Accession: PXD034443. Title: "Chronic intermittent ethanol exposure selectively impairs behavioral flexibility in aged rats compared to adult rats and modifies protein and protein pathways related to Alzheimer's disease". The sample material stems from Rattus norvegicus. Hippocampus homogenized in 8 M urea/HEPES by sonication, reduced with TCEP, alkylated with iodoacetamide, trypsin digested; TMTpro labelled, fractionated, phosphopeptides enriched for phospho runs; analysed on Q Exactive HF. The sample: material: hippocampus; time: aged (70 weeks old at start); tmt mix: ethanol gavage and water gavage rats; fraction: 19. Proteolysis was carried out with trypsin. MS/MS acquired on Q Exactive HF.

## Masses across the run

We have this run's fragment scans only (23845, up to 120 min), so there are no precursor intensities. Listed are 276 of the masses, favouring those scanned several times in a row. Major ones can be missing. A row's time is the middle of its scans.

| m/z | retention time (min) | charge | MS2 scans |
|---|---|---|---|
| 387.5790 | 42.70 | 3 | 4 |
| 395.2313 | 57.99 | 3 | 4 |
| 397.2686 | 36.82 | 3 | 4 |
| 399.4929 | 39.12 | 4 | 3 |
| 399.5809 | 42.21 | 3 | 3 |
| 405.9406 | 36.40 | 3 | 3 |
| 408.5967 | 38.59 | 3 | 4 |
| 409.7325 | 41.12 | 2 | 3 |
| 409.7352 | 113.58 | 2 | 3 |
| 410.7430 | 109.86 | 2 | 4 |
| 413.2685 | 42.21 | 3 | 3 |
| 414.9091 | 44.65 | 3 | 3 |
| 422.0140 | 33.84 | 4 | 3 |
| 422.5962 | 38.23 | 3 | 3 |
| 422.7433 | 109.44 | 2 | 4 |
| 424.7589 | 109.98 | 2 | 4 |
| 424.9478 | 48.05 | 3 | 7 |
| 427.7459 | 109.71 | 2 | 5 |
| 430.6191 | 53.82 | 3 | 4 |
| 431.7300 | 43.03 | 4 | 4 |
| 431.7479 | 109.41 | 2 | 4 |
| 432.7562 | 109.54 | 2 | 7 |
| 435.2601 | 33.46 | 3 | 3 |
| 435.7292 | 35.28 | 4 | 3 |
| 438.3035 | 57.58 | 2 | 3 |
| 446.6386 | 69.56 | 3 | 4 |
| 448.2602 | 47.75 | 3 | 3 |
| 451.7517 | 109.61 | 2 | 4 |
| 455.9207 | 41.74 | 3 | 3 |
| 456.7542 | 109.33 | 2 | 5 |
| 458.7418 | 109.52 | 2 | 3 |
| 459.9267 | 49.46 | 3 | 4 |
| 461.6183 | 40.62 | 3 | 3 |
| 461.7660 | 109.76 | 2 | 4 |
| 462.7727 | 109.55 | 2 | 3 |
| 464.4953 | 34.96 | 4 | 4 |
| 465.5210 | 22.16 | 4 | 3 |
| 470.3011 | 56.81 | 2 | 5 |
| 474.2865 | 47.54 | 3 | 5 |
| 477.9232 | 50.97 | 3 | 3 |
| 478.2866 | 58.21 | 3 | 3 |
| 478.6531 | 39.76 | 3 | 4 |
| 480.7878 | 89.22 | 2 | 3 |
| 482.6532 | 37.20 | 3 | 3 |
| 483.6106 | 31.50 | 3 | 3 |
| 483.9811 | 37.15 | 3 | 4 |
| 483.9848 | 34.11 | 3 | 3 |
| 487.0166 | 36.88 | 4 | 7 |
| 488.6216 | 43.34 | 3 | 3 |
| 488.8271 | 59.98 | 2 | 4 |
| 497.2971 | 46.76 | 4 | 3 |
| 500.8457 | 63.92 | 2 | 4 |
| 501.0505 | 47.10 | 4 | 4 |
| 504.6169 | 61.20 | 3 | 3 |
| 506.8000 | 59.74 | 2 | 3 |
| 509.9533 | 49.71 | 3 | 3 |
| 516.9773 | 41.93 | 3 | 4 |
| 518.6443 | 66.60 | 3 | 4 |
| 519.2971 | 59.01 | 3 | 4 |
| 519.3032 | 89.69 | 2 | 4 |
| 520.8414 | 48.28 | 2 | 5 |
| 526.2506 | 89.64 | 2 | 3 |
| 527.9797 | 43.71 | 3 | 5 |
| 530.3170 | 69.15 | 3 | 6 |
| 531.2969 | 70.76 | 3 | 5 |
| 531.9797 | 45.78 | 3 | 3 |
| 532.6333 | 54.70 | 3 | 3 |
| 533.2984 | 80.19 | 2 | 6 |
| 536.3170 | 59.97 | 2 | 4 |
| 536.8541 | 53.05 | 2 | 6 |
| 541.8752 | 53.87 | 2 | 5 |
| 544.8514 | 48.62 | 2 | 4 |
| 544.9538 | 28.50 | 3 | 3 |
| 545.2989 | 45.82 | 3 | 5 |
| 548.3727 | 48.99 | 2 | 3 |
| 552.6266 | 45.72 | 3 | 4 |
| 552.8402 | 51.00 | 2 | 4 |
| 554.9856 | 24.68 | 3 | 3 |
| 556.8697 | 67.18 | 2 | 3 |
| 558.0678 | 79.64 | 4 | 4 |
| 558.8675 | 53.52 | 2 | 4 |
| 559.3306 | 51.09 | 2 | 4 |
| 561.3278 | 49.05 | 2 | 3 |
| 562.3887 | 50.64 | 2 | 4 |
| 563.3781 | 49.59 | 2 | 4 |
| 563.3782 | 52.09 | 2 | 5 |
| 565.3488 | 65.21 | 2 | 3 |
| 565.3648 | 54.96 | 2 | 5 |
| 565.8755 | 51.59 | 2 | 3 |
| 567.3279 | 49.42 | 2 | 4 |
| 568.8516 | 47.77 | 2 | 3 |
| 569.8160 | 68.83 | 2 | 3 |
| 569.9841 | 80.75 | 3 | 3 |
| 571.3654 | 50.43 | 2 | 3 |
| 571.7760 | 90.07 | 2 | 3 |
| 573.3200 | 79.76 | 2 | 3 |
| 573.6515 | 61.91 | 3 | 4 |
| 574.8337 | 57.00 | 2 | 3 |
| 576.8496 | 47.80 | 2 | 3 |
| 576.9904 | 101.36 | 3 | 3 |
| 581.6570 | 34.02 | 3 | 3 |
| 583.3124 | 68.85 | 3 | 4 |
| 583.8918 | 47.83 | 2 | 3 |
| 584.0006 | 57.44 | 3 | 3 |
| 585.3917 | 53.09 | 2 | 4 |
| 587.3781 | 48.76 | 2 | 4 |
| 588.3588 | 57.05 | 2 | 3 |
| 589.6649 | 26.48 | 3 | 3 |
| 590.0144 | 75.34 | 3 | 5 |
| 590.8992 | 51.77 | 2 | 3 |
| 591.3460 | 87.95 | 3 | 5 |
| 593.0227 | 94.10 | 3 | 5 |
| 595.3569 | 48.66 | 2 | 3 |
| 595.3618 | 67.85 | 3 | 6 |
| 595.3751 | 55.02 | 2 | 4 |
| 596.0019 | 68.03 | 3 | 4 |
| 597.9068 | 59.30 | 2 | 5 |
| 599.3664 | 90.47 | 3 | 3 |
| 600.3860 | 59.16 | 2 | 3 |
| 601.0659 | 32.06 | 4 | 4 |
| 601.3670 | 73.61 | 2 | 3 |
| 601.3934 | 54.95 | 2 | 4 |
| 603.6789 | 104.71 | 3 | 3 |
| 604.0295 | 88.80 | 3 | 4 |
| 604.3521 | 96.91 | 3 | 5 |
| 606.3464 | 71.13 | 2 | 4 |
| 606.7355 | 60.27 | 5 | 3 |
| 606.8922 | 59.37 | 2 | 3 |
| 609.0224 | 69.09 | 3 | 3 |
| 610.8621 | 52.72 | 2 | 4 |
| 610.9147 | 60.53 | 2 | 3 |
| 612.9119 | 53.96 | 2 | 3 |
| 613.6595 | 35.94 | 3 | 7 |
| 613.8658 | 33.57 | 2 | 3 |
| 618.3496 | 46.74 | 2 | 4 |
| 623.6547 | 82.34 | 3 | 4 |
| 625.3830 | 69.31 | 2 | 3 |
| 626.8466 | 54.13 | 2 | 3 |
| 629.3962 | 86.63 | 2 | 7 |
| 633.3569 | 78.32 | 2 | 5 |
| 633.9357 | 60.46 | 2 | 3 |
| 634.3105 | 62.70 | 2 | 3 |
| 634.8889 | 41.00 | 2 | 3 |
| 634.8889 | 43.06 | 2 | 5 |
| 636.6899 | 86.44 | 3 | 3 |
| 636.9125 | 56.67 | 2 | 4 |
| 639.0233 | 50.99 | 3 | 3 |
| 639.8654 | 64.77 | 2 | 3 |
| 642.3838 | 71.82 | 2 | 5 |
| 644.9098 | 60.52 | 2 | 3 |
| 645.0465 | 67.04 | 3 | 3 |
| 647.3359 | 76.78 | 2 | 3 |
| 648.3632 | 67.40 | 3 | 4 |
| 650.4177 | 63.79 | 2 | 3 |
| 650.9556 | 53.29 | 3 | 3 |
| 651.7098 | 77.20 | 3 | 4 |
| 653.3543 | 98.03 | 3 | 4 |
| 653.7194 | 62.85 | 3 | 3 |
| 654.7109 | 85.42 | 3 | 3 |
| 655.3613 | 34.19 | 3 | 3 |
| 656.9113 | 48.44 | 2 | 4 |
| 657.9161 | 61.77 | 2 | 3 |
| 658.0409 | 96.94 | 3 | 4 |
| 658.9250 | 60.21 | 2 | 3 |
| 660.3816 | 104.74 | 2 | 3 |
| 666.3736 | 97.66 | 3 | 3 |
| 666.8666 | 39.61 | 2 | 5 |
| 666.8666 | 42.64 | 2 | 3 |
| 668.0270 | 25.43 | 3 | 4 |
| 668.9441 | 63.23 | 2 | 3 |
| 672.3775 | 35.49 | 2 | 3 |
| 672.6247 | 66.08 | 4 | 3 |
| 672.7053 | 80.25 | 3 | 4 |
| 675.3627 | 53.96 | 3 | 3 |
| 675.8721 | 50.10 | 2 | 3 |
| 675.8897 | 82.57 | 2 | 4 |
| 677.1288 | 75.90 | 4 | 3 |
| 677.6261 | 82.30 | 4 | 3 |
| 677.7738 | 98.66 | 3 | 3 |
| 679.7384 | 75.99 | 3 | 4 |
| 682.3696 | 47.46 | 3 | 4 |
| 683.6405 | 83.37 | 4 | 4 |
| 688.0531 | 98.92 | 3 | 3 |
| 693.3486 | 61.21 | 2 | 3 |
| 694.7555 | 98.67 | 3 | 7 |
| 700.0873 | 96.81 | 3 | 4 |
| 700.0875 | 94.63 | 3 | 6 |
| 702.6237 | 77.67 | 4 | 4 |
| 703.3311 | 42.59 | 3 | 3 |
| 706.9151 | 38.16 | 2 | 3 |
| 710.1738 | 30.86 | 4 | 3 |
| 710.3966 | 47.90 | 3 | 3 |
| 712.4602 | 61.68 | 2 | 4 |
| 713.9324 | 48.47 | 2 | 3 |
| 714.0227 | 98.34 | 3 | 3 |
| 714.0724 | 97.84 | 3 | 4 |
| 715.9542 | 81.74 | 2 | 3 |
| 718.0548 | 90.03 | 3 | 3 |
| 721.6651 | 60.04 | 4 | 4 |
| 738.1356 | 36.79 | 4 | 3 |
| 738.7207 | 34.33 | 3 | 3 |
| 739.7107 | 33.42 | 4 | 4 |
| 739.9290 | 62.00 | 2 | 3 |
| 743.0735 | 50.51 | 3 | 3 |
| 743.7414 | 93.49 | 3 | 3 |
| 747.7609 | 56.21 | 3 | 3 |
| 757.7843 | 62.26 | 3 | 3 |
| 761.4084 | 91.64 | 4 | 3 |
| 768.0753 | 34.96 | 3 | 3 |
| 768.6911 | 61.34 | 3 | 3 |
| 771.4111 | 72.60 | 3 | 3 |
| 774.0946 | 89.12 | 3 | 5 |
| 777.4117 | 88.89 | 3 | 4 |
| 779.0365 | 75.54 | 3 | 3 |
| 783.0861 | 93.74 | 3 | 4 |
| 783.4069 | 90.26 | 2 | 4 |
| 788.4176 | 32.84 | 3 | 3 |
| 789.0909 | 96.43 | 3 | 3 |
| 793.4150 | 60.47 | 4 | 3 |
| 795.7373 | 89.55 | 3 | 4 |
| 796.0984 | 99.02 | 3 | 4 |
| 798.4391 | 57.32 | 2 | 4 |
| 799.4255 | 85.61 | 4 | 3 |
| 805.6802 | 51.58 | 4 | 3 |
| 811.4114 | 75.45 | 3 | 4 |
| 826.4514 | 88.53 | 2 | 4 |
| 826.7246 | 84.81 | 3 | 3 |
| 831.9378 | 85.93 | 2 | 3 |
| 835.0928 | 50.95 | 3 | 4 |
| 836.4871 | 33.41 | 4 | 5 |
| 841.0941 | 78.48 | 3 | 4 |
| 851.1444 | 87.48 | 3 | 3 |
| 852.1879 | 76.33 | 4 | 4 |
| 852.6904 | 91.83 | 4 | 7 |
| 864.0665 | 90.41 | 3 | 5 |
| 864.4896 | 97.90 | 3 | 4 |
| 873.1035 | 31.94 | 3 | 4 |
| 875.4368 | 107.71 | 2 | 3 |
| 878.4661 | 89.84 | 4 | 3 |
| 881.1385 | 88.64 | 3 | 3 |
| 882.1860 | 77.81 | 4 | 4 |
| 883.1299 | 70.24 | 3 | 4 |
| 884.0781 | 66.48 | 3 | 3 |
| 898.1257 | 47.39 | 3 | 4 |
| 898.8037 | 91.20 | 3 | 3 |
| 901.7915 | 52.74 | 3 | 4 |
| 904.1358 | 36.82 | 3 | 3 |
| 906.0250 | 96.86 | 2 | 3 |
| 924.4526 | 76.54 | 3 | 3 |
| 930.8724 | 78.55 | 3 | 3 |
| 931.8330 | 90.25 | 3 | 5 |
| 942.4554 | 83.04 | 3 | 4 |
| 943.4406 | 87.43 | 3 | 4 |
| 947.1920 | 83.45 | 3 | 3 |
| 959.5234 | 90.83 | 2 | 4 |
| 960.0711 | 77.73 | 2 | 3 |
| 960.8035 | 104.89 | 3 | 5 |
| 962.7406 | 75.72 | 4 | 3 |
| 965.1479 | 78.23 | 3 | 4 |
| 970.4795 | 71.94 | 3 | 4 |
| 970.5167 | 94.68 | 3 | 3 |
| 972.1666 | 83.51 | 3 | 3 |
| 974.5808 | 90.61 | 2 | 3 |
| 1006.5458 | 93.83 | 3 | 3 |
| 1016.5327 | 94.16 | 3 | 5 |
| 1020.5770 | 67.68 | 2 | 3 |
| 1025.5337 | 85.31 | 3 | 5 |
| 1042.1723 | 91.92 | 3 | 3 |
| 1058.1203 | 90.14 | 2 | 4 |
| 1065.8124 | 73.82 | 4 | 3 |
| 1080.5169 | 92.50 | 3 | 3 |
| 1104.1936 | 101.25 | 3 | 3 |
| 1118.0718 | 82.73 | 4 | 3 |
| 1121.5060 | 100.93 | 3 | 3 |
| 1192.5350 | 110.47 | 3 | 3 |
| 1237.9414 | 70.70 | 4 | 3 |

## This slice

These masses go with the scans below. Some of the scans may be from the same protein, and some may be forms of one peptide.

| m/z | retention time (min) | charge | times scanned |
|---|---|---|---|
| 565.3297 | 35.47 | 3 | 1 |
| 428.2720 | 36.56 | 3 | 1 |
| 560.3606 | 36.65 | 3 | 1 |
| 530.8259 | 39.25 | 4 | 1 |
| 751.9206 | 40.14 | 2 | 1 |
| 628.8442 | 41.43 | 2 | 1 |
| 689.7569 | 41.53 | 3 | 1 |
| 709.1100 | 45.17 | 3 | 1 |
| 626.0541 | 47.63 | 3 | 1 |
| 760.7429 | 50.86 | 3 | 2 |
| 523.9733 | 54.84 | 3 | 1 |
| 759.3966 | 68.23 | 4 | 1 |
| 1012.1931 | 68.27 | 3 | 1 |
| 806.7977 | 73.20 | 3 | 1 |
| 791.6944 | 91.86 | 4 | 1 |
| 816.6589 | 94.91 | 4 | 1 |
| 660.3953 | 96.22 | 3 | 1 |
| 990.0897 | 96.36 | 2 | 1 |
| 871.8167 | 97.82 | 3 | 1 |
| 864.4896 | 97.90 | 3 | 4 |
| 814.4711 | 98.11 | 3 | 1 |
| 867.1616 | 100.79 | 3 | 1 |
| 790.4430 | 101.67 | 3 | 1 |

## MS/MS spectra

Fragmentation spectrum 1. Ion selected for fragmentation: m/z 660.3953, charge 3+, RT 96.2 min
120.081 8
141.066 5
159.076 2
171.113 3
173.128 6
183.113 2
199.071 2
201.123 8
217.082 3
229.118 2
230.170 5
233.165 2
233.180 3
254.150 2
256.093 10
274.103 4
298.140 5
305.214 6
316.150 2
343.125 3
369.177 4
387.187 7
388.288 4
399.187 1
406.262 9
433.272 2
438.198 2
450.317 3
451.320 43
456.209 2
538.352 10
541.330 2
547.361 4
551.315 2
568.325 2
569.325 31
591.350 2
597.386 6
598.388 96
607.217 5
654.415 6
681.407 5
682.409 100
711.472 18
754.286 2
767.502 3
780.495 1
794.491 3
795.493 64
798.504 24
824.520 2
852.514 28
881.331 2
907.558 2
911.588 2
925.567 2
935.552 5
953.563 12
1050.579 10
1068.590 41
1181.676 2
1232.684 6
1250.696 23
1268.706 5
Candidate: [TMTpro]-TYLLGTDLSIFK[TMTpro]
Match probability: 99%
Source protein: Syndetin (Vps50, F1LSG8)
Annotated peaks:
- 451.320: y1
- 598.388: y2
- 711.472: y3
- 798.504: y4
- 911.588: y5
- 406.262: b1
- 569.325: b2
- 682.409: b3
- 795.493: b4
- 852.514: b5
- 953.563: b6
- 1068.590: b7
- 1181.676: b8
- 1268.706: b9
- 780.495: y4-H2O
- 551.315: b2-H2O
- 935.552: b6-H2O
- 1050.579: b7-H2O
- 1250.696: b9-H2O
- 541.330: a2
- 654.415: a3
- 767.502: a4
- 824.520: a5
- 925.567: a6
- 141.066: internal GT-H2O
- 159.076: internal GT
- 171.113: internal LG
- 173.128: internal LS-CO
- 183.113: internal LS-H2O
- 199.071: internal TD-H2O
- 201.123: internal LS
- 217.082: internal TD
- 229.118: internal DL
- 256.093: internal GTD-H2O
- 274.103: internal GTD
- 298.140: internal DLS-H2O
- 316.150: internal DLS
- 387.187: internal LGTD
- 120.081: Imm-F
- 305.214: intact tag

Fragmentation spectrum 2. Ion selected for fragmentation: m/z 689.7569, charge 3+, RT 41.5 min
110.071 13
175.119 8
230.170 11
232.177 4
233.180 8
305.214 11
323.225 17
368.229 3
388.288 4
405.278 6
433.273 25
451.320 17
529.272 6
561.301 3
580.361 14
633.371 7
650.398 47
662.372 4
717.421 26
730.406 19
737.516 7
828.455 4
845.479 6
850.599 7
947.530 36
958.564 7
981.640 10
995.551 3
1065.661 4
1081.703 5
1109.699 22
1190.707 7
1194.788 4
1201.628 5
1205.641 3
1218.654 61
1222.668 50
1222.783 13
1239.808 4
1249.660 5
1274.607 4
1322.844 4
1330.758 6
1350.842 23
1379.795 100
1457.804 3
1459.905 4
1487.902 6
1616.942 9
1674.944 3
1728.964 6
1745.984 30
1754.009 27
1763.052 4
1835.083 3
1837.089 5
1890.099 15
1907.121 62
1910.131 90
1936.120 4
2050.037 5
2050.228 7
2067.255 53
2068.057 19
Candidate: [TMTpro]-K[TMTpro]LMQLQHEK[TMTpro]
Match probability: 99%
Source protein: Coiled-coil domain containing 6 (Ccdc6, D4AEK9)
Annotated peaks:
- 451.320: y1
- 580.361: y2
- 717.421: y3
- 845.479: y4
- 958.564: y5
- 1330.758: y8
- 737.516: b1
- 850.599: b2
- 981.640: b3
- 1109.699: b4
- 1222.783: b5
- 1350.842: b6
- 1487.902: b7
- 1616.942: b8
- 828.455: y4-NH3
- 1081.703: a4
- 1194.788: a5
- 1322.844: a6
- 1459.905: a7
- 2067.255: prec
- 110.071: Imm-H
- 305.214: intact tag

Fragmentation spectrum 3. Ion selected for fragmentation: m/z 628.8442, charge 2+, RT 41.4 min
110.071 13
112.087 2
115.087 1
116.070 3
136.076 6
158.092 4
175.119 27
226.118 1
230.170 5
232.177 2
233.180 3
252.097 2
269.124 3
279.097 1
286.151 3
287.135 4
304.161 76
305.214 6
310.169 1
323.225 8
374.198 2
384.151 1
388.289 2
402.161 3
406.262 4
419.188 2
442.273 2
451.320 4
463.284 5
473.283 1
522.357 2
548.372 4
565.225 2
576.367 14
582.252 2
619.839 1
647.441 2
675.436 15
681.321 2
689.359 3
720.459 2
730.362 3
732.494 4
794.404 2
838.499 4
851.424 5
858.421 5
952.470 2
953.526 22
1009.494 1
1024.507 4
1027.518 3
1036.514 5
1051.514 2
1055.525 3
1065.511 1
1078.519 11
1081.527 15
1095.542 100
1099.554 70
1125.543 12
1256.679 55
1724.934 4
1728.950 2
Candidate: [TMTpro]-TGLVYDER
Match probability: 99%
Source protein: Protein deacetylase HDAC6 (Hdac6, A0A8I6GM68)
Annotated peaks:
- 175.119: y1
- 304.161: y2
- 419.188: y3
- 582.252: y4
- 681.321: y5
- 794.404: y6
- 851.424: y7
- 406.262: b1
- 463.284: b2
- 576.367: b3
- 675.436: b4
- 838.499: b5
- 953.526: b6
- 158.092: y1-NH3
- 286.151: y2-H2O
- 287.135: y2-NH3
- 402.161: y3-NH3
- 565.225: y4-NH3
- 548.372: a3
- 647.441: a4
- 619.839: prec-H2O++
- 1256.679: prec
- 112.087: Imm-R-NH3
- 136.076: Imm-Y
- 305.214: intact tag

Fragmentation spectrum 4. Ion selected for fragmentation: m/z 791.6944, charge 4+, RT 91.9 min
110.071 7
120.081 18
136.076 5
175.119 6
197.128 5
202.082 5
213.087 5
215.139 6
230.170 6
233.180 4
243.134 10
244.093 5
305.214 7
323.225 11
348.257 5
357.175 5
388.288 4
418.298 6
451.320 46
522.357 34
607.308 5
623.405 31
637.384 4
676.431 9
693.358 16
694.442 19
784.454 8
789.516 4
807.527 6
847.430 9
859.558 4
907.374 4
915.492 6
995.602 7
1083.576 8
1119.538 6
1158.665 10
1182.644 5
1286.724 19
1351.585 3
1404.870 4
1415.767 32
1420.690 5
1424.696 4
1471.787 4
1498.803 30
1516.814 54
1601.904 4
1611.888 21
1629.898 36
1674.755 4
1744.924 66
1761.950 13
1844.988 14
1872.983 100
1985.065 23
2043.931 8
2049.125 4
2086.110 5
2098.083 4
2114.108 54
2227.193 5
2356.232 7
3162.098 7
Candidate: [TMTpro]-EK[TMTpro]EYQETIDQIELELATAK[TMTpro]
Match probability: 99%
Source protein: Intermediate filament family orphan 1 (Iffo1, A0A8I6ACM7)
Annotated peaks:
- 451.320: y1
- 522.357: y2
- 623.405: y3
- 694.442: y4
- 807.527: y5
- 995.602: b3
- 1158.665: b4
- 1286.724: b5
- 1415.767: b6
- 1516.814: b7
- 1629.898: b8
- 1744.924: b9
- 1872.983: b10
- 676.431: y4-H2O
- 789.516: y5-H2O
- 637.384: y9-H2O++
- 1498.803: b7-H2O
- 1611.888: b8-H2O
- 2098.083: b12-NH3
- 1601.904: a8
- 1844.988: a10
- 197.128: internal TI-H2O
- 215.139: internal TI
- 243.134: internal IE
- 244.093: internal DQ
- 357.175: internal IDQ
- 136.076: Imm-Y
- 305.214: intact tag

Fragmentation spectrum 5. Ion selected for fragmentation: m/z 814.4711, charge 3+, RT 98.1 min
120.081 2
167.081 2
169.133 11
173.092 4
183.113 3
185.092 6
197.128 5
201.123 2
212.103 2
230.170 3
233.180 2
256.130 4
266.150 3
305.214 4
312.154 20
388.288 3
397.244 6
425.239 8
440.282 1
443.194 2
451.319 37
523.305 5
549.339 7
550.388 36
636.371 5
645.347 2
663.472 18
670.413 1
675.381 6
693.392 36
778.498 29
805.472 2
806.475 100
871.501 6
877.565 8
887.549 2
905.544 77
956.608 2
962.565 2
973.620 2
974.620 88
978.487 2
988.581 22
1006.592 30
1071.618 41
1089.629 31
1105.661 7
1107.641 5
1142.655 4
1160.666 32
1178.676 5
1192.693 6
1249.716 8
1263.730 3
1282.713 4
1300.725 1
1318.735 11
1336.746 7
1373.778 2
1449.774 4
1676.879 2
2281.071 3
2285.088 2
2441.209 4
Candidate: [TMTpro]-MISGLVTTAASMPVDIVK[TMTpro]
Match probability: 99%
Source protein: Mitochondrial 2-oxoglutarate/malate carrier protein (Slc25a11, A6HG73)
Annotated peaks:
- 451.319: y1
- 550.388: y2
- 663.472: y3
- 778.498: y4
- 877.565: y5
- 974.620: y6
- 1105.661: y7
- 1192.693: y8
- 1263.730: y9
- 549.339: b2
- 636.371: b3
- 693.392: b4
- 806.475: b5
- 905.544: b6
- 1006.592: b7
- 1107.641: b8
- 1178.676: b9
- 1249.716: b10
- 1336.746: b11
- 956.608: y6-H2O
- 675.381: b4-H2O
- 988.581: b7-H2O
- 1089.629: b8-H2O
- 1160.666: b9-H2O
- 1318.735: b11-H2O
- 1449.774: b12-H2O
- 169.133: internal PV-CO
- 173.092: internal TA
- 183.113: internal IS-H2O
- 197.128: internal PV
- 201.123: internal IS
- 312.154: internal PVD
- 425.239: internal PVDI
- 443.194: internal MPVD
- 305.214: intact tag

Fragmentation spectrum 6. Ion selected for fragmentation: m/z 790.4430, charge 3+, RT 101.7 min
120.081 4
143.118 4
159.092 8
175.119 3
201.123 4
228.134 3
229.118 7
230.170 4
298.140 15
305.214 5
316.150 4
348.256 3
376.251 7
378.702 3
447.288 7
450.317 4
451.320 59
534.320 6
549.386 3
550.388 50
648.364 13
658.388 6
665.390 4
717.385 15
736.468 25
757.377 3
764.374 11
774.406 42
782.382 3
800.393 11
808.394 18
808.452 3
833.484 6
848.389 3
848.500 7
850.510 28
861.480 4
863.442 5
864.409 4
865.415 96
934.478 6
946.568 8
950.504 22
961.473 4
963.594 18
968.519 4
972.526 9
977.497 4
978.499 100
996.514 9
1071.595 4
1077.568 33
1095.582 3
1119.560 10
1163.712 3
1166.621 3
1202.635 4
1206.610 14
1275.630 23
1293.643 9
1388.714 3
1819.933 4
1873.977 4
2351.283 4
Candidate: [TMTpro]-AASNC[Carbamidomethyl]GIVESILNWVK[TMTpro]
Match probability: 99%
Source protein: DNA topoisomerase 2 (Top2b, A0A8I5Y7L4)
Annotated peaks:
- 451.320: y1
- 550.388: y2
- 736.468: y3
- 850.510: y4
- 963.594: y5
- 1163.712: y7
- 861.480: y12++
- 376.251: b1
- 447.288: b2
- 534.320: b3
- 648.364: b4
- 808.394: b5
- 865.415: b6
- 978.499: b7
- 1077.568: b8
- 1206.610: b9
- 1293.643: b10
- 1819.933: b14
- 833.484: y4-NH3
- 946.568: y5-NH3
- 848.389: b6-NH3
- 961.473: b7-NH3
- 1275.630: b10-H2O
- 1388.714: b11-H2O
- 348.256: a1
- 950.504: a7
- 201.123: internal SI
- 228.134: internal LN
- 229.118: internal VE
- 298.140: internal VES-H2O
- 316.150: internal VES
- 159.092: Imm-W
- 305.214: intact tag

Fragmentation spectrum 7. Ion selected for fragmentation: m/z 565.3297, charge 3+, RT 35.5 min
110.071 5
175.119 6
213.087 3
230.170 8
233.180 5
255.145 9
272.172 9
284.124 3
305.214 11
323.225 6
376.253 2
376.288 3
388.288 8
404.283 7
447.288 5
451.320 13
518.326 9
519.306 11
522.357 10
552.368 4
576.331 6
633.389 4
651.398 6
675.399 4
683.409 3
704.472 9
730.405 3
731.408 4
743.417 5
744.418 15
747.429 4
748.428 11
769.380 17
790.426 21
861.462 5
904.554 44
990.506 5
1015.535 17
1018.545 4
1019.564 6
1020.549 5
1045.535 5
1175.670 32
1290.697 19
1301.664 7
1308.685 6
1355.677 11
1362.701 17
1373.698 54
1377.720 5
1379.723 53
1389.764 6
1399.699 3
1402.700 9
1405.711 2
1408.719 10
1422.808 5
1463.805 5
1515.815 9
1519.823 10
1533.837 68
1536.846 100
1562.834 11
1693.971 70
Candidate: [TMTpro]-VN[Deamidated]GVDAEK[TMTpro]PR
Match probability: 99%
Source protein: A-kinase anchor protein 5 (Akap5, P24587)
Annotated peaks:
- 175.119: y1
- 272.172: y2
- 704.472: y3
- 904.554: y5
- 1175.670: y8
- 1290.697: y9
- 404.283: b1
- 519.306: b2
- 576.331: b3
- 675.399: b4
- 790.426: b5
- 861.462: b6
- 990.506: b7
- 1422.808: b8
- 255.145: y2-NH3
- 376.288: a1
- 1693.971: prec
- 633.389: internal AEK[TMTpro]
- 305.214: intact tag

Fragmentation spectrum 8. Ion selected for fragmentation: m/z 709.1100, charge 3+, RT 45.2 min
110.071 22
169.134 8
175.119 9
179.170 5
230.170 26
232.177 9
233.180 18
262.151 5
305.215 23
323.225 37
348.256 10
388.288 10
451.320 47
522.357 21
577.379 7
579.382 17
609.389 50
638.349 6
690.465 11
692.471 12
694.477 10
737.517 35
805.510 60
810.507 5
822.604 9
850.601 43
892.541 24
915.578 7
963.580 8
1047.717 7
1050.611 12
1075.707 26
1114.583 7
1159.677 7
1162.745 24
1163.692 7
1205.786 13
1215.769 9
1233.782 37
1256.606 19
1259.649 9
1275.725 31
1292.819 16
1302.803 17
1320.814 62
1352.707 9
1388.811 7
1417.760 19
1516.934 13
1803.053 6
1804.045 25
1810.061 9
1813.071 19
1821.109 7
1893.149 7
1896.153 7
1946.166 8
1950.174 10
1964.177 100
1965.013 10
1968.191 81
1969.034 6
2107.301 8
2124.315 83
Candidate: [TMTpro]-K[TMTpro]LPQSASPVSAK[TMTpro]
Match probability: 99%
Source protein: Protein deacetylase HDAC6 (Hdac6, A0A8I6GM68)
Annotated peaks:
- 451.320: y1
- 522.357: y2
- 609.389: y3
- 805.510: y5
- 892.541: y6
- 963.580: y7
- 1050.611: y8
- 1275.725: y10
- 1388.811: y11
- 737.517: b1
- 850.601: b2
- 1075.707: b4
- 1162.745: b5
- 1233.782: b6
- 1320.814: b7
- 1516.934: b9
- 1215.769: b6-H2O
- 1302.803: b7-H2O
- 822.604: a2
- 1047.717: a4
- 1205.786: a6
- 1292.819: a7
- 305.215: intact tag

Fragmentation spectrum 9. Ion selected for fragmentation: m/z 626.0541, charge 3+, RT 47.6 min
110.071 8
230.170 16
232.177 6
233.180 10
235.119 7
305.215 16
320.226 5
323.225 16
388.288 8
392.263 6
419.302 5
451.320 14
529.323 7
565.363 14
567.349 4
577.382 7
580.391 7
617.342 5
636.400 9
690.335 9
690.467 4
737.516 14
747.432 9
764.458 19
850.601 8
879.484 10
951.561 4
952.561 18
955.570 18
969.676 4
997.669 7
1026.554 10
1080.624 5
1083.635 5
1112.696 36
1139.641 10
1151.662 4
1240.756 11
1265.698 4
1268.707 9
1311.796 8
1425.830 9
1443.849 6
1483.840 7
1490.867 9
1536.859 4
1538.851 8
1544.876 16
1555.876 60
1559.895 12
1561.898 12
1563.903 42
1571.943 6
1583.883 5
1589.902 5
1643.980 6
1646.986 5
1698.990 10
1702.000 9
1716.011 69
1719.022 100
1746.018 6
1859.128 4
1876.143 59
Candidate: [TMTpro]-K[TMTpro]LFDQANK[TMTpro]
Match probability: 99%
Source protein: Tight junction protein 2 (Tjp2, A0ABK0LFN1)
Annotated peaks:
- 451.320: y1
- 565.363: y2
- 636.400: y3
- 764.458: y4
- 879.484: y5
- 1026.554: y6
- 1139.641: y7
- 737.516: b1
- 850.601: b2
- 997.669: b3
- 1112.696: b4
- 1240.756: b5
- 1311.796: b6
- 1425.830: b7
- 747.432: y4-NH3
- 969.676: a3
- 1876.143: prec
- 305.215: intact tag

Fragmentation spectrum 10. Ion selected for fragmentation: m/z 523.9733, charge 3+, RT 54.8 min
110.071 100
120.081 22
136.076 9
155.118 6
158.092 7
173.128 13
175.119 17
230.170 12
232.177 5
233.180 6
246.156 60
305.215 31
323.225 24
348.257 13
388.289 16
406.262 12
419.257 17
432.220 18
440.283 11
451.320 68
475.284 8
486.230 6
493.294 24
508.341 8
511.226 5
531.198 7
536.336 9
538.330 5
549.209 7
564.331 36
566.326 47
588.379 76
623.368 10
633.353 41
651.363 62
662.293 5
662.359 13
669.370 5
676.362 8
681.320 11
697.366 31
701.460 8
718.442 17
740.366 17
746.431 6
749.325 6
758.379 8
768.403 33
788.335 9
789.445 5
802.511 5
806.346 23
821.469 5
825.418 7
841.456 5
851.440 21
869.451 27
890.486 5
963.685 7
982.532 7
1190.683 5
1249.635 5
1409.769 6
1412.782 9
Candidate: [TMTpro]-NFMATLHK[TMTpro]
Match probability: 99%
Source protein: Beta-1,4-galactosyltransferase 4 (B4galt4, Q66HH1)
Annotated peaks:
- 451.320: y1
- 588.379: y2
- 701.460: y3
- 802.511: y4
- 419.257: b1
- 566.326: b2
- 697.366: b3
- 768.403: b4
- 869.451: b5
- 982.532: b6
- 851.440: b5-H2O
- 538.330: a2
- 669.370: a3
- 841.456: a5
- 110.071: Imm-H
- 120.081: Imm-F
- 305.215: intact tag

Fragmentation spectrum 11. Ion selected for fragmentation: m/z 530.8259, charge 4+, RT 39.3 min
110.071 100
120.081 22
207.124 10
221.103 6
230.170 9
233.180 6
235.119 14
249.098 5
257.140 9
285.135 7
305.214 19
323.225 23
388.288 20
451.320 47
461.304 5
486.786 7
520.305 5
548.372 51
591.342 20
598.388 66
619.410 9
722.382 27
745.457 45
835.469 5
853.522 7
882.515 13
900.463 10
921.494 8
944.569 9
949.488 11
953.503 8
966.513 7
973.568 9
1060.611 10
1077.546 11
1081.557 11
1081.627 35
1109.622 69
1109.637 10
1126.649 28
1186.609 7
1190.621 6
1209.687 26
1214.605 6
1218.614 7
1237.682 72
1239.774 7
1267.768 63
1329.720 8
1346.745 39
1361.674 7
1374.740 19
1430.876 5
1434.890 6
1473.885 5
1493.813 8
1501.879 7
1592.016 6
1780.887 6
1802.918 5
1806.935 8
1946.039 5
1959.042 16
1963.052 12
Candidate: [TMTpro]-SAGAMLK[TMTpro]PHAPK[TMTpro]
Match probability: 99%
Source protein: Proteasome adapter and scaffold protein ECM29 (Ecpas, A0A8I6AH81)
Annotated peaks:
- 451.320: y1
- 548.372: y2
- 619.410: y3
- 853.522: y5
- 520.305: b3
- 591.342: b4
- 722.382: b5
- 835.469: b6
- 1267.768: b7
- 1501.879: b9
- 1239.774: a7
- 1473.885: a9
- 110.071: Imm-H
- 305.214: intact tag

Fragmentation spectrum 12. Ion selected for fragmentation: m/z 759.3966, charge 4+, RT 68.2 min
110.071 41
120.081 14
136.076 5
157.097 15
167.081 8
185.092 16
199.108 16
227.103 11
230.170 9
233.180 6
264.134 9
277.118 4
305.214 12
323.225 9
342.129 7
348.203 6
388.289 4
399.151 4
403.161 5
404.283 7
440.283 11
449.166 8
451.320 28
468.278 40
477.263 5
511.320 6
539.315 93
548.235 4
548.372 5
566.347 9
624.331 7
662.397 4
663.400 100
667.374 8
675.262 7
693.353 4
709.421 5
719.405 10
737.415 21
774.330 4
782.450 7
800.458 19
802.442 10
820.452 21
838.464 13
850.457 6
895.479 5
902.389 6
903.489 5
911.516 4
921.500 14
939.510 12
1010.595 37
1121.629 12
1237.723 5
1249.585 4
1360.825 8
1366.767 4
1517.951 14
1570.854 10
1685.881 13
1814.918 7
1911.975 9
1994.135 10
Candidate: [TMTpro]-YAPTTTPSPEDGFEVQPLHPDK[TMTpro]
Match probability: 99%
Source protein: Sodium- and chloride-dependent glycine transporter 1 (Slc6a9, P28572)
Annotated peaks:
- 451.320: y1
- 566.347: y2
- 663.400: y3
- 800.458: y4
- 1010.595: y6
- 1237.723: y8
- 1366.767: y9
- 1570.854: y11
- 1685.881: y12
- 1814.918: y13
- 1911.975: y14
- 468.278: b1
- 539.315: b2
- 737.415: b4
- 838.464: b5
- 939.510: b6
- 782.450: y4-H2O
- 1121.629: y7-NH3
- 719.405: b4-H2O
- 820.452: b5-H2O
- 921.500: b6-H2O
- 440.283: a1
- 511.320: a2
- 709.421: a4
- 911.516: a6
- 157.097: internal PS-CO
- 167.081: internal PS-H2O
- 185.092: internal PS
- 199.108: internal PT
- 227.103: internal PE
- 277.118: internal FE
- 342.129: internal PED
- 348.203: internal PLH
- 399.151: internal PEDG
- 449.166: internal EDGF
- 675.262: internal PEDGFE
- 110.071: Imm-H
- 120.081: Imm-F
- 136.076: Imm-Y
- 305.214: intact tag

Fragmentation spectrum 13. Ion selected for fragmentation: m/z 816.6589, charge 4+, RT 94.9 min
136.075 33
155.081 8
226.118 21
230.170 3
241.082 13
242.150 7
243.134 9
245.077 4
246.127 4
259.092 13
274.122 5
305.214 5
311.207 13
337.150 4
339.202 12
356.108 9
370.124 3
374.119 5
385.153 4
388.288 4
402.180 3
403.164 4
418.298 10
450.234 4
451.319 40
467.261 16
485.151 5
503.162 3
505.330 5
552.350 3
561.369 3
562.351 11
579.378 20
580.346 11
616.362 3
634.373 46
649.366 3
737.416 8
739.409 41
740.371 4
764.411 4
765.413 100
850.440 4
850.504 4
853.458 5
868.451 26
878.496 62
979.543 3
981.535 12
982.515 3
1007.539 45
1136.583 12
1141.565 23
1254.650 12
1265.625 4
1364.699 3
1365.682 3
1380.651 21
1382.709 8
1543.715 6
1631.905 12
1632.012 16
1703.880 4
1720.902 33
Candidate: [TMTpro]-LSEMLEEEDYPGAIQLC[Carbamidomethyl]LEC[Carbamidomethyl]QK[TMTpro]
Match probability: 99%
Source protein: Syndetin (Vps50, F1LSG8)
Annotated peaks:
- 451.319: y1
- 579.378: y2
- 739.409: y3
- 868.451: y4
- 981.535: y5
- 1141.565: y6
- 1254.650: y7
- 1382.709: y8
- 1720.902: y12
- 418.298: b1
- 505.330: b2
- 634.373: b3
- 765.413: b4
- 878.496: b5
- 1007.539: b6
- 1136.583: b7
- 1265.625: b8
- 1380.651: b9
- 1543.715: b10
- 561.369: y2-H2O
- 562.351: y2-NH3
- 850.440: y4-H2O
- 1364.699: y8-H2O
- 1365.682: y8-NH3
- 1703.880: y12-NH3
- 616.362: b3-H2O
- 737.416: a4
- 850.504: a5
- 979.543: a6
- 155.081: internal PG
- 226.118: internal PGA
- 241.082: internal EE-H2O
- 242.150: internal IQ
- 243.134: internal LE
- 245.077: internal ED
- 246.127: internal LC[Carbamidomethyl]-CO
- 259.092: internal EE
- 274.122: internal LC[Carbamidomethyl]
- 339.202: internal PGAI
- 356.108: internal EED-H2O
- 374.119: internal EED
- 385.153: internal C[Carbamidomethyl]LE-H2O
- 402.180: internal QLC[Carbamidomethyl]
- 403.164: internal C[Carbamidomethyl]LE
- 467.261: internal PGAIQ
- 503.162: internal EEED
- 580.346: internal PGAIQL
- 136.075: Imm-Y
- 305.214: intact tag

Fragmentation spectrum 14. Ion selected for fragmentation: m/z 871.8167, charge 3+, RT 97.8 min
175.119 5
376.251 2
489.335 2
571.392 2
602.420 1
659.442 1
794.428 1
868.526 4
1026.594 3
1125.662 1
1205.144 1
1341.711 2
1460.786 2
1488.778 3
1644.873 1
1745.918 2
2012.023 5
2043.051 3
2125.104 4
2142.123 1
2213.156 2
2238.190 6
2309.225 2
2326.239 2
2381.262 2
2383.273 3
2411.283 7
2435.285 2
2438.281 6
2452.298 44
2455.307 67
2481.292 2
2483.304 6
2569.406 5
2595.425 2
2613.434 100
Candidate: not identified

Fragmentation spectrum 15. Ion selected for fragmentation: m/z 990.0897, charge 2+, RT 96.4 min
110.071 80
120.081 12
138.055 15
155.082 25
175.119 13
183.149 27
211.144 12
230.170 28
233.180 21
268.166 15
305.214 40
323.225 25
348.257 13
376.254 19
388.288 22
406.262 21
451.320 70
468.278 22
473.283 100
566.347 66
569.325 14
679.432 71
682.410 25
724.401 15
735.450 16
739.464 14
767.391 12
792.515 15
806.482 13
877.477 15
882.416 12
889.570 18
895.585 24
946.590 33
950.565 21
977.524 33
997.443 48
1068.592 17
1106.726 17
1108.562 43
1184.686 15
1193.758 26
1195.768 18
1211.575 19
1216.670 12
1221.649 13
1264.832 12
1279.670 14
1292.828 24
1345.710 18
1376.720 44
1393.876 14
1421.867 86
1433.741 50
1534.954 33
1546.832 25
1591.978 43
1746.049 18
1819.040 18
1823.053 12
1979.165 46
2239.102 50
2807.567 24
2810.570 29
Same neutral mass as scan 1, at another charge and at about the same time. Shared peaks include scan 1's b1, b2, b3, b7 and y1.
Candidate: [TMTpro]-TYLLGTDLSIFK[TMTpro]
Match probability: 90%
Source protein: Syndetin (Vps50, F1LSG8)
Annotated peaks:
- 451.320: y1
- 1184.686: y8
- 406.262: b1
- 569.325: b2
- 682.410: b3
- 1068.592: b7
- 1979.165: prec
- 120.081: Imm-F
- 305.214: intact tag

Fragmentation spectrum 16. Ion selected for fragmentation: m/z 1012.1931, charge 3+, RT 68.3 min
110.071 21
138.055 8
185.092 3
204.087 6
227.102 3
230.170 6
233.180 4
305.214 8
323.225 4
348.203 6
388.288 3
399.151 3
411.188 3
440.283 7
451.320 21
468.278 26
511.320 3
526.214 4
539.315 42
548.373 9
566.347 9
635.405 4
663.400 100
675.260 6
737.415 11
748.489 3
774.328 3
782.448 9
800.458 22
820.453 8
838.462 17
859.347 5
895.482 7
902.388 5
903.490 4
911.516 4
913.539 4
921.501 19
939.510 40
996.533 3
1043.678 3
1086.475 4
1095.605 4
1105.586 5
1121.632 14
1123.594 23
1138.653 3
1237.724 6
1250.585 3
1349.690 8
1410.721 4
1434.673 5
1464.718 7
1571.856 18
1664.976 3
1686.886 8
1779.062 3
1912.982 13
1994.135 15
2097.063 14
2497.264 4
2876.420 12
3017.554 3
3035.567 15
The same neutral mass as scan 12, in a different charge state and at about the same time. The peaks in common include that scan's b4, b5, b6, y1, y2, y3, y4 and y8.
Candidate: [TMTpro]-YAPTTTPSPEDGFEVQPLHPDK[TMTpro]
Match probability: 99%
Source protein: Sodium- and chloride-dependent glycine transporter 1 (Slc6a9, P28572)
Annotated peaks:
- 451.320: y1
- 566.347: y2
- 663.400: y3
- 800.458: y4
- 913.539: y5
- 1138.653: y7
- 1237.724: y8
- 468.278: b1
- 539.315: b2
- 737.415: b4
- 838.462: b5
- 939.510: b6
- 1123.594: b8
- 1349.690: b10
- 1464.718: b11
- 782.448: y4-H2O
- 1121.632: y7-NH3
- 820.453: b5-H2O
- 921.501: b6-H2O
- 1105.586: b8-H2O
- 440.283: a1
- 511.320: a2
- 911.516: a6
- 1095.605: a8
- 185.092: internal PS
- 227.102: internal PE
- 348.203: internal PLH
- 399.151: internal PEDG
- 411.188: internal PSPE
- 526.214: internal PSPED
- 675.260: internal PEDGFE
- 110.071: Imm-H
- 305.214: intact tag

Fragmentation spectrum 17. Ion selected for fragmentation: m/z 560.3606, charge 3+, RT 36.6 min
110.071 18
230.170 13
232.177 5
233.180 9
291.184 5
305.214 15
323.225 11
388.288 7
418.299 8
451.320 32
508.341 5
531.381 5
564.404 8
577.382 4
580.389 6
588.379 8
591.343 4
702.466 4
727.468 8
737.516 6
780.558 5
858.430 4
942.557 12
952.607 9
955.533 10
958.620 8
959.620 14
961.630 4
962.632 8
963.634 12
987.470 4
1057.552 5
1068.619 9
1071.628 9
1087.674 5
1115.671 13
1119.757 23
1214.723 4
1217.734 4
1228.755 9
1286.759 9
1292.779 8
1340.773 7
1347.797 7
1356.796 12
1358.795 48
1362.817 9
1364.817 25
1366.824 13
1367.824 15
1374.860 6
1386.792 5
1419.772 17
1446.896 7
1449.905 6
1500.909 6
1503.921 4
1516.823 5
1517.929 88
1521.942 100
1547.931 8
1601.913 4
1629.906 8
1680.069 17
Candidate: [TMTpro]-K[TMTpro]SSFGIK[TMTpro]
Match probability: 75%
Source protein: GDP-D-glucose phosphorylase 1 (Gdpgp1, A0A8I5Y6P3), if the peptide is right
Annotated peaks:
- 451.320: y1
- 564.404: y2
- 942.557: y6
- 737.516: b1
- 1115.671: b5
- 1228.755: b6
- 1087.674: a5
- 305.214: intact tag

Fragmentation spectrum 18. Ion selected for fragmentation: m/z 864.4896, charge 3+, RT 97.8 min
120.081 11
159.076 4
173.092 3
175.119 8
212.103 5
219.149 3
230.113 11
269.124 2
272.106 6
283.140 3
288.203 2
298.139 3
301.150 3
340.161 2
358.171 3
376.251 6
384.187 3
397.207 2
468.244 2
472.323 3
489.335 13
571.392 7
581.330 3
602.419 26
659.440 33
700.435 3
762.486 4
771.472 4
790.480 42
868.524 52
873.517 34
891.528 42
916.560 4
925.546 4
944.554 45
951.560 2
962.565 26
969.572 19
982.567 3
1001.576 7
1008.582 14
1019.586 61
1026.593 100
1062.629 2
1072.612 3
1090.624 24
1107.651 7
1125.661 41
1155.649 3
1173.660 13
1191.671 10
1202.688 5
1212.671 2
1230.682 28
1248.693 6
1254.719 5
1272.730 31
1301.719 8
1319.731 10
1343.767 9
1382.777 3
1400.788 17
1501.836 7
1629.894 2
Candidate: [TMTpro]-ALIGMTAGATGAFVGTPAEVALIR
Match probability: 99%
Source protein: Mitochondrial 2-oxoglutarate/malate carrier protein (Slc25a11, A6HG73)
Annotated peaks:
- 175.119: y1
- 288.203: y2
- 472.323: y4
- 571.392: y5
- 700.435: y6
- 771.472: y7
- 868.524: y8
- 969.572: y9
- 1026.593: y10
- 1125.661: y11
- 1272.730: y12
- 1343.767: y13
- 1400.788: y14
- 1501.836: y15
- 1629.894: y17
- 376.251: b1
- 489.335: b2
- 602.419: b3
- 659.440: b4
- 790.480: b5
- 891.528: b6
- 962.565: b7
- 1019.586: b8
- 1090.624: b9
- 1191.671: b10
- 1248.693: b11
- 1319.731: b12
- 951.560: y9-H2O
- 1008.582: y10-H2O
- 1107.651: y11-H2O
- 1254.719: y12-H2O
- 1382.777: y14-H2O
- 873.517: b6-H2O
- 944.554: b7-H2O
- 1001.576: b8-H2O
- 1072.612: b9-H2O
- 1173.660: b10-H2O
- 1230.682: b11-H2O
- 1301.719: b12-H2O
- 762.486: a5
- 1062.629: a9
- 159.076: internal TG
- 173.092: internal TA
- 212.103: internal TAG-H2O
- 230.113: internal TAG
- 298.139: internal PAE
- 301.150: internal TAGA
- 397.207: internal PAEV
- 468.244: internal PAEVA
- 581.330: internal PAEVAL
- 120.081: Imm-F

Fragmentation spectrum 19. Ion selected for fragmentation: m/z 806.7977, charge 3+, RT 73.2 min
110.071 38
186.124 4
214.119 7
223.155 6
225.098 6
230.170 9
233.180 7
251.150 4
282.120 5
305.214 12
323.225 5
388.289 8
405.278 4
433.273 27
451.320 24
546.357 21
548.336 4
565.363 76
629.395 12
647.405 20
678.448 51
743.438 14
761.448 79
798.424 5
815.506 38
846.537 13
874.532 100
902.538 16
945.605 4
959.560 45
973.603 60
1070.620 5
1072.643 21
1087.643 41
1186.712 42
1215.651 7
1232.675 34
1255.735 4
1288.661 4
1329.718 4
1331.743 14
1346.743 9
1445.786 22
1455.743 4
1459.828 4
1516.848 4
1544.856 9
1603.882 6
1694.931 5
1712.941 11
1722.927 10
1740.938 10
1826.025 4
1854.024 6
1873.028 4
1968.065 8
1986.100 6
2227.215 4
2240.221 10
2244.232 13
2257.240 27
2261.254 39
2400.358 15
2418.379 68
Candidate: [TMTpro]-QLTNLVNVC[Carbamidomethyl]LGSHINK[TMTpro]
Match probability: 99%
Source protein: Syndetin (Vps50, F1LSG8)
Annotated peaks:
- 451.320: y1
- 565.363: y2
- 678.448: y3
- 815.506: y4
- 902.538: y5
- 959.560: y6
- 1072.643: y7
- 1232.675: y8
- 1331.743: y9
- 1445.786: y10
- 1544.856: y11
- 1873.028: y14
- 1986.100: y15
- 433.273: b1
- 546.357: b2
- 647.405: b3
- 761.448: b4
- 874.532: b5
- 973.603: b6
- 1087.643: b7
- 1186.712: b8
- 1346.743: b9
- 1459.828: b10
- 1516.848: b11
- 1603.882: b12
- 1740.938: b13
- 1854.024: b14
- 1968.065: b15
- 548.336: y2-NH3
- 1215.651: y8-NH3
- 629.395: b3-H2O
- 743.438: b4-H2O
- 1070.620: b7-NH3
- 1329.718: b9-NH3
- 1722.927: b13-H2O
- 405.278: a1
- 846.537: a5
- 945.605: a6
- 1712.941: a13
- 1826.025: a14
- 2418.379: prec
- 186.124: internal VN-CO
- 214.119: internal VN
- 223.155: internal HI-CO
- 225.098: internal SH
- 251.150: internal HI
- 282.120: internal GSH
- 110.071: Imm-H
- 305.214: intact tag

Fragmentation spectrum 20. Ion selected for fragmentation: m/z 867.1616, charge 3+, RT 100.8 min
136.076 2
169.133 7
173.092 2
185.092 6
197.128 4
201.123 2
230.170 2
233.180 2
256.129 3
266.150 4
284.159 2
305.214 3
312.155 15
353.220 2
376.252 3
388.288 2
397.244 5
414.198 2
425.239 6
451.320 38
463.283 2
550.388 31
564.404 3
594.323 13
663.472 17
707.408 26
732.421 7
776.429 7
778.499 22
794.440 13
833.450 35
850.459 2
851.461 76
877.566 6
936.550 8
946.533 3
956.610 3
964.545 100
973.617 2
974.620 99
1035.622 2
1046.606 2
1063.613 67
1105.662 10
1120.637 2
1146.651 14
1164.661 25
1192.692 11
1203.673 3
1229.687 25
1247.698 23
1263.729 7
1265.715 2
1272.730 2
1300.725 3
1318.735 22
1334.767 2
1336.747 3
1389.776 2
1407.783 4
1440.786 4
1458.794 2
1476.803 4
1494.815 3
Against scan 5, the neutral mass is about 158.07 Da heavier. The peaks in common include that scan's y2, y3, y4, y5, y6, y7, y8 and y9. Shifted by that mass: scan 5's b2 to 707.408 (b4 here), b3 to 794.440 (b5 here), b4 to 851.461 (b6 here), b5 to 964.545 (b7 here), b6 to 1063.613 (b8 here).
Candidate: [TMTpro]-ASMISGLVTTAASMPVDIVK[TMTpro]
Match probability: 99%
Source protein: Mitochondrial 2-oxoglutarate/malate carrier protein (Slc25a11, A6HG73)
Annotated peaks:
- 451.320: y1
- 550.388: y2
- 663.472: y3
- 778.499: y4
- 877.566: y5
- 974.620: y6
- 1105.662: y7
- 1192.692: y8
- 1263.729: y9
- 1334.767: y10
- 376.252: b1
- 463.283: b2
- 594.323: b3
- 707.408: b4
- 794.440: b5
- 851.461: b6
- 964.545: b7
- 1063.613: b8
- 1164.661: b9
- 1265.715: b10
- 1336.747: b11
- 1407.783: b12
- 1494.815: b13
- 956.610: y6-H2O
- 776.429: b5-H2O
- 833.450: b6-H2O
- 946.533: b7-H2O
- 1146.651: b9-H2O
- 1247.698: b10-H2O
- 1318.735: b11-H2O
- 1389.776: b12-H2O
- 1476.803: b13-H2O
- 936.550: a7
- 1035.622: a8
- 169.133: internal PV-CO
- 173.092: internal TA
- 197.128: internal PV
- 201.123: internal IS
- 312.155: internal PVD
- 425.239: internal PVDI
- 305.214: intact tag

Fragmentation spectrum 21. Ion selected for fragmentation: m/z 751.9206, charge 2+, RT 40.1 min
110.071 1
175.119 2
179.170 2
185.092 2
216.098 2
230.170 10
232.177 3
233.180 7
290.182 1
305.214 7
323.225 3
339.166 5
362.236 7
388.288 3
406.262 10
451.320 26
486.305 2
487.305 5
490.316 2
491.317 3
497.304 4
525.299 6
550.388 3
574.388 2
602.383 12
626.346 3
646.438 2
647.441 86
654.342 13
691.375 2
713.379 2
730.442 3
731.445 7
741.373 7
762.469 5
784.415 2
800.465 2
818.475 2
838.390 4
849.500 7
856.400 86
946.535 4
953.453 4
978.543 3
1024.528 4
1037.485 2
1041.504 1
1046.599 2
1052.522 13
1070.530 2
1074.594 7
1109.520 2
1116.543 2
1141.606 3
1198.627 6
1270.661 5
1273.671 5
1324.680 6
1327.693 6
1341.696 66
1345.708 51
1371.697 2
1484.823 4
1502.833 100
Candidate: [TMTpro]-GYESDPVK[TMTpro]
Match probability: 99%
Source protein: DNA topoisomerase 2 (Top2b, A0A8I5Y7L4)
Annotated peaks:
- 451.320: y1
- 550.388: y2
- 647.441: y3
- 762.469: y4
- 849.500: y5
- 978.543: y6
- 1141.606: y7
- 362.236: b1
- 525.299: b2
- 654.342: b3
- 741.373: b4
- 856.400: b5
- 953.453: b6
- 1052.522: b7
- 838.390: b5-H2O
- 497.304: a2
- 626.346: a3
- 713.379: a4
- 1024.528: a7
- 1502.833: prec
- 305.214: intact tag

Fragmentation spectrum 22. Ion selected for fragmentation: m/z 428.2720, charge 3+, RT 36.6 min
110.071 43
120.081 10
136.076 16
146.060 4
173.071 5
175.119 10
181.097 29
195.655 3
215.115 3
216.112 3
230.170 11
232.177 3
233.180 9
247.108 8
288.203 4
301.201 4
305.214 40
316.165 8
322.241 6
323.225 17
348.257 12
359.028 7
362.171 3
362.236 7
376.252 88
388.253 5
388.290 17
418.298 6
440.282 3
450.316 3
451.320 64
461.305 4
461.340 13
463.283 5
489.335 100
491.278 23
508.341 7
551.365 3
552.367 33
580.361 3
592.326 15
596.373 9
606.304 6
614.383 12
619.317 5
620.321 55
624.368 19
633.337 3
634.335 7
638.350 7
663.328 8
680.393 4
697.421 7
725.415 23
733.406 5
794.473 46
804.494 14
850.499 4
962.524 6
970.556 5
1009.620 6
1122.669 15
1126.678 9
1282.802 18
Candidate: not identified

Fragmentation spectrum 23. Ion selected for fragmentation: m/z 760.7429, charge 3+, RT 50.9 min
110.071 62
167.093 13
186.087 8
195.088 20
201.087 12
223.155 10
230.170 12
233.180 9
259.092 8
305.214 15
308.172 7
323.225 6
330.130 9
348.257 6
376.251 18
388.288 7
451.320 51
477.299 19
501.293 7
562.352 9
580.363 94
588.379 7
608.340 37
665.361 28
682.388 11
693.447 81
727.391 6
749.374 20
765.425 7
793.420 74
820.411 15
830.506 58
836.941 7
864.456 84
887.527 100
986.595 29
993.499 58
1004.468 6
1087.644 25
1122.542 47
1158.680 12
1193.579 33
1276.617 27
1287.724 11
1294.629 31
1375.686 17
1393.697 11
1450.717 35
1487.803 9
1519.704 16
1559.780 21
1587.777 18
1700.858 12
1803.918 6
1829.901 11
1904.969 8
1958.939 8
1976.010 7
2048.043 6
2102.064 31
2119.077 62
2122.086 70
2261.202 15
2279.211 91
Candidate: [TMTpro]-ATMGQAEEATVGHIEK[TMTpro]
Match probability: 99%
Source protein: A-kinase anchor protein 5 (Akap5, P24587)
Annotated peaks:
- 451.320: y1
- 580.363: y2
- 693.447: y3
- 830.506: y4
- 887.527: y5
- 986.595: y6
- 1087.644: y7
- 1158.680: y8
- 1287.724: y9
- 1487.803: y11
- 836.941: y13++
- 1803.918: y14
- 1904.969: y15
- 376.251: b1
- 477.299: b2
- 608.340: b3
- 665.361: b4
- 793.420: b5
- 864.456: b6
- 993.499: b7
- 1122.542: b8
- 1193.579: b9
- 1294.629: b10
- 1393.697: b11
- 1450.717: b12
- 1587.777: b13
- 1700.858: b14
- 1829.901: b15
- 562.352: y2-H2O
- 1276.617: b10-H2O
- 1375.686: b11-H2O
- 348.257: a1
- 765.425: a5
- 1559.780: a13
- 167.093: internal GH-CO
- 186.087: internal GQ
- 195.088: internal GH
- 201.087: internal AE
- 259.092: internal EE
- 308.172: internal GHI
- 330.130: internal AEE
- 110.071: Imm-H
- 305.214: intact tag

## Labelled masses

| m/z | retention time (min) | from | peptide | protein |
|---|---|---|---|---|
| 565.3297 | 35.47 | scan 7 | [TMTpro]-VN[Deamidated]GVDAEK[TMTpro]PR | Akap5 |
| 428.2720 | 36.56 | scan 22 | not assigned | - |
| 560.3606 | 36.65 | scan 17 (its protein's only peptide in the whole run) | [TMTpro]-K[TMTpro]SSFGIK[TMTpro] (uncertain) | Gdpgp1, if the peptide is right (rests on one peptide) |
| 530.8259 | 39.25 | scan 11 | [TMTpro]-SAGAMLK[TMTpro]PHAPK[TMTpro] | Ecpas |
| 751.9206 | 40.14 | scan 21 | [TMTpro]-GYESDPVK[TMTpro] | Top2b |
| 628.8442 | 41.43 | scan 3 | [TMTpro]-TGLVYDER | Hdac6 |
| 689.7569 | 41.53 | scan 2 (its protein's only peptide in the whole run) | [TMTpro]-K[TMTpro]LMQLQHEK[TMTpro] | Ccdc6 (rests on one peptide) |
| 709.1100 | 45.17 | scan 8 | [TMTpro]-K[TMTpro]LPQSASPVSAK[TMTpro] | Hdac6 |
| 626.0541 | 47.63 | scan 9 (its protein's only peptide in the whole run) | [TMTpro]-K[TMTpro]LFDQANK[TMTpro] | Tjp2 (rests on one peptide) |
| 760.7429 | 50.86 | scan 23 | [TMTpro]-ATMGQAEEATVGHIEK[TMTpro] | Akap5 |
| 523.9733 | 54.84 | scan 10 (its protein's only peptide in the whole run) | [TMTpro]-NFMATLHK[TMTpro] | B4galt4 (rests on one peptide) |
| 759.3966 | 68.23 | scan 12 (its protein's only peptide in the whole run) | [TMTpro]-YAPTTTPSPEDGFEVQPLHPDK[TMTpro] | Slc6a9 (rests on one peptide) |
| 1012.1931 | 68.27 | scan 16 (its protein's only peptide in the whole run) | [TMTpro]-YAPTTTPSPEDGFEVQPLHPDK[TMTpro] | Slc6a9 (rests on one peptide) |
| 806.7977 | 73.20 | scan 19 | [TMTpro]-QLTNLVNVC[Carbamidomethyl]LGSHINK[TMTpro] | Vps50 |
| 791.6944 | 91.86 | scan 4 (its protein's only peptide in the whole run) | [TMTpro]-EK[TMTpro]EYQETIDQIELELATAK[TMTpro] | Iffo1 (rests on one peptide) |
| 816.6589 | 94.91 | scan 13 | [TMTpro]-LSEMLEEEDYPGAIQLC[Carbamidomethyl]LEC[Carbamidomethyl]QK[TMTpro] | Vps50 |
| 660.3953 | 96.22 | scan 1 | [TMTpro]-TYLLGTDLSIFK[TMTpro] | Vps50 |
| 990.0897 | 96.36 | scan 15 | [TMTpro]-TYLLGTDLSIFK[TMTpro] | Vps50 |
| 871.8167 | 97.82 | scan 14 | not assigned | - |
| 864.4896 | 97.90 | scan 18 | [TMTpro]-ALIGMTAGATGAFVGTPAEVALIR | Slc25a11 |
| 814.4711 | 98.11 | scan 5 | [TMTpro]-MISGLVTTAASMPVDIVK[TMTpro] | Slc25a11 |
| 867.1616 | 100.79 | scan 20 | [TMTpro]-ASMISGLVTTAASMPVDIVK[TMTpro] | Slc25a11 |
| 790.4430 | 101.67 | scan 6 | [TMTpro]-AASNC[Carbamidomethyl]GIVESILNWVK[TMTpro] | Top2b |

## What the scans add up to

- Scans 1, 13, 15 and 19: 3 peptides of Syndetin (Vps50, F1LSG8). These scans cover residues 187-208, 397-408 and 931-946 of its 964 residues.
- Scans 3 and 8: 2 peptides of Protein deacetylase HDAC6 (Hdac6, A0A8I6GM68). These scans cover residues 511-518 and 884-895 of its 1183 residues.
- Scans 5, 18 and 20: 3 peptides of Mitochondrial 2-oxoglutarate/malate carrier protein (Slc25a11, A6HG73). These scans cover residues 123-146 and 225-244 of its 314 residues.
- Scans 6 and 21: 2 peptides of DNA topoisomerase 2 (Top2b, A0A8I5Y7L4). These scans cover residues 410-425 and 1090-1097 of its 1614 residues.
- Scans 7 and 23: 2 peptides of A-kinase anchor protein 5 (Akap5, P24587). These scans cover residues 412-427 and 606-615 of its 714 residues.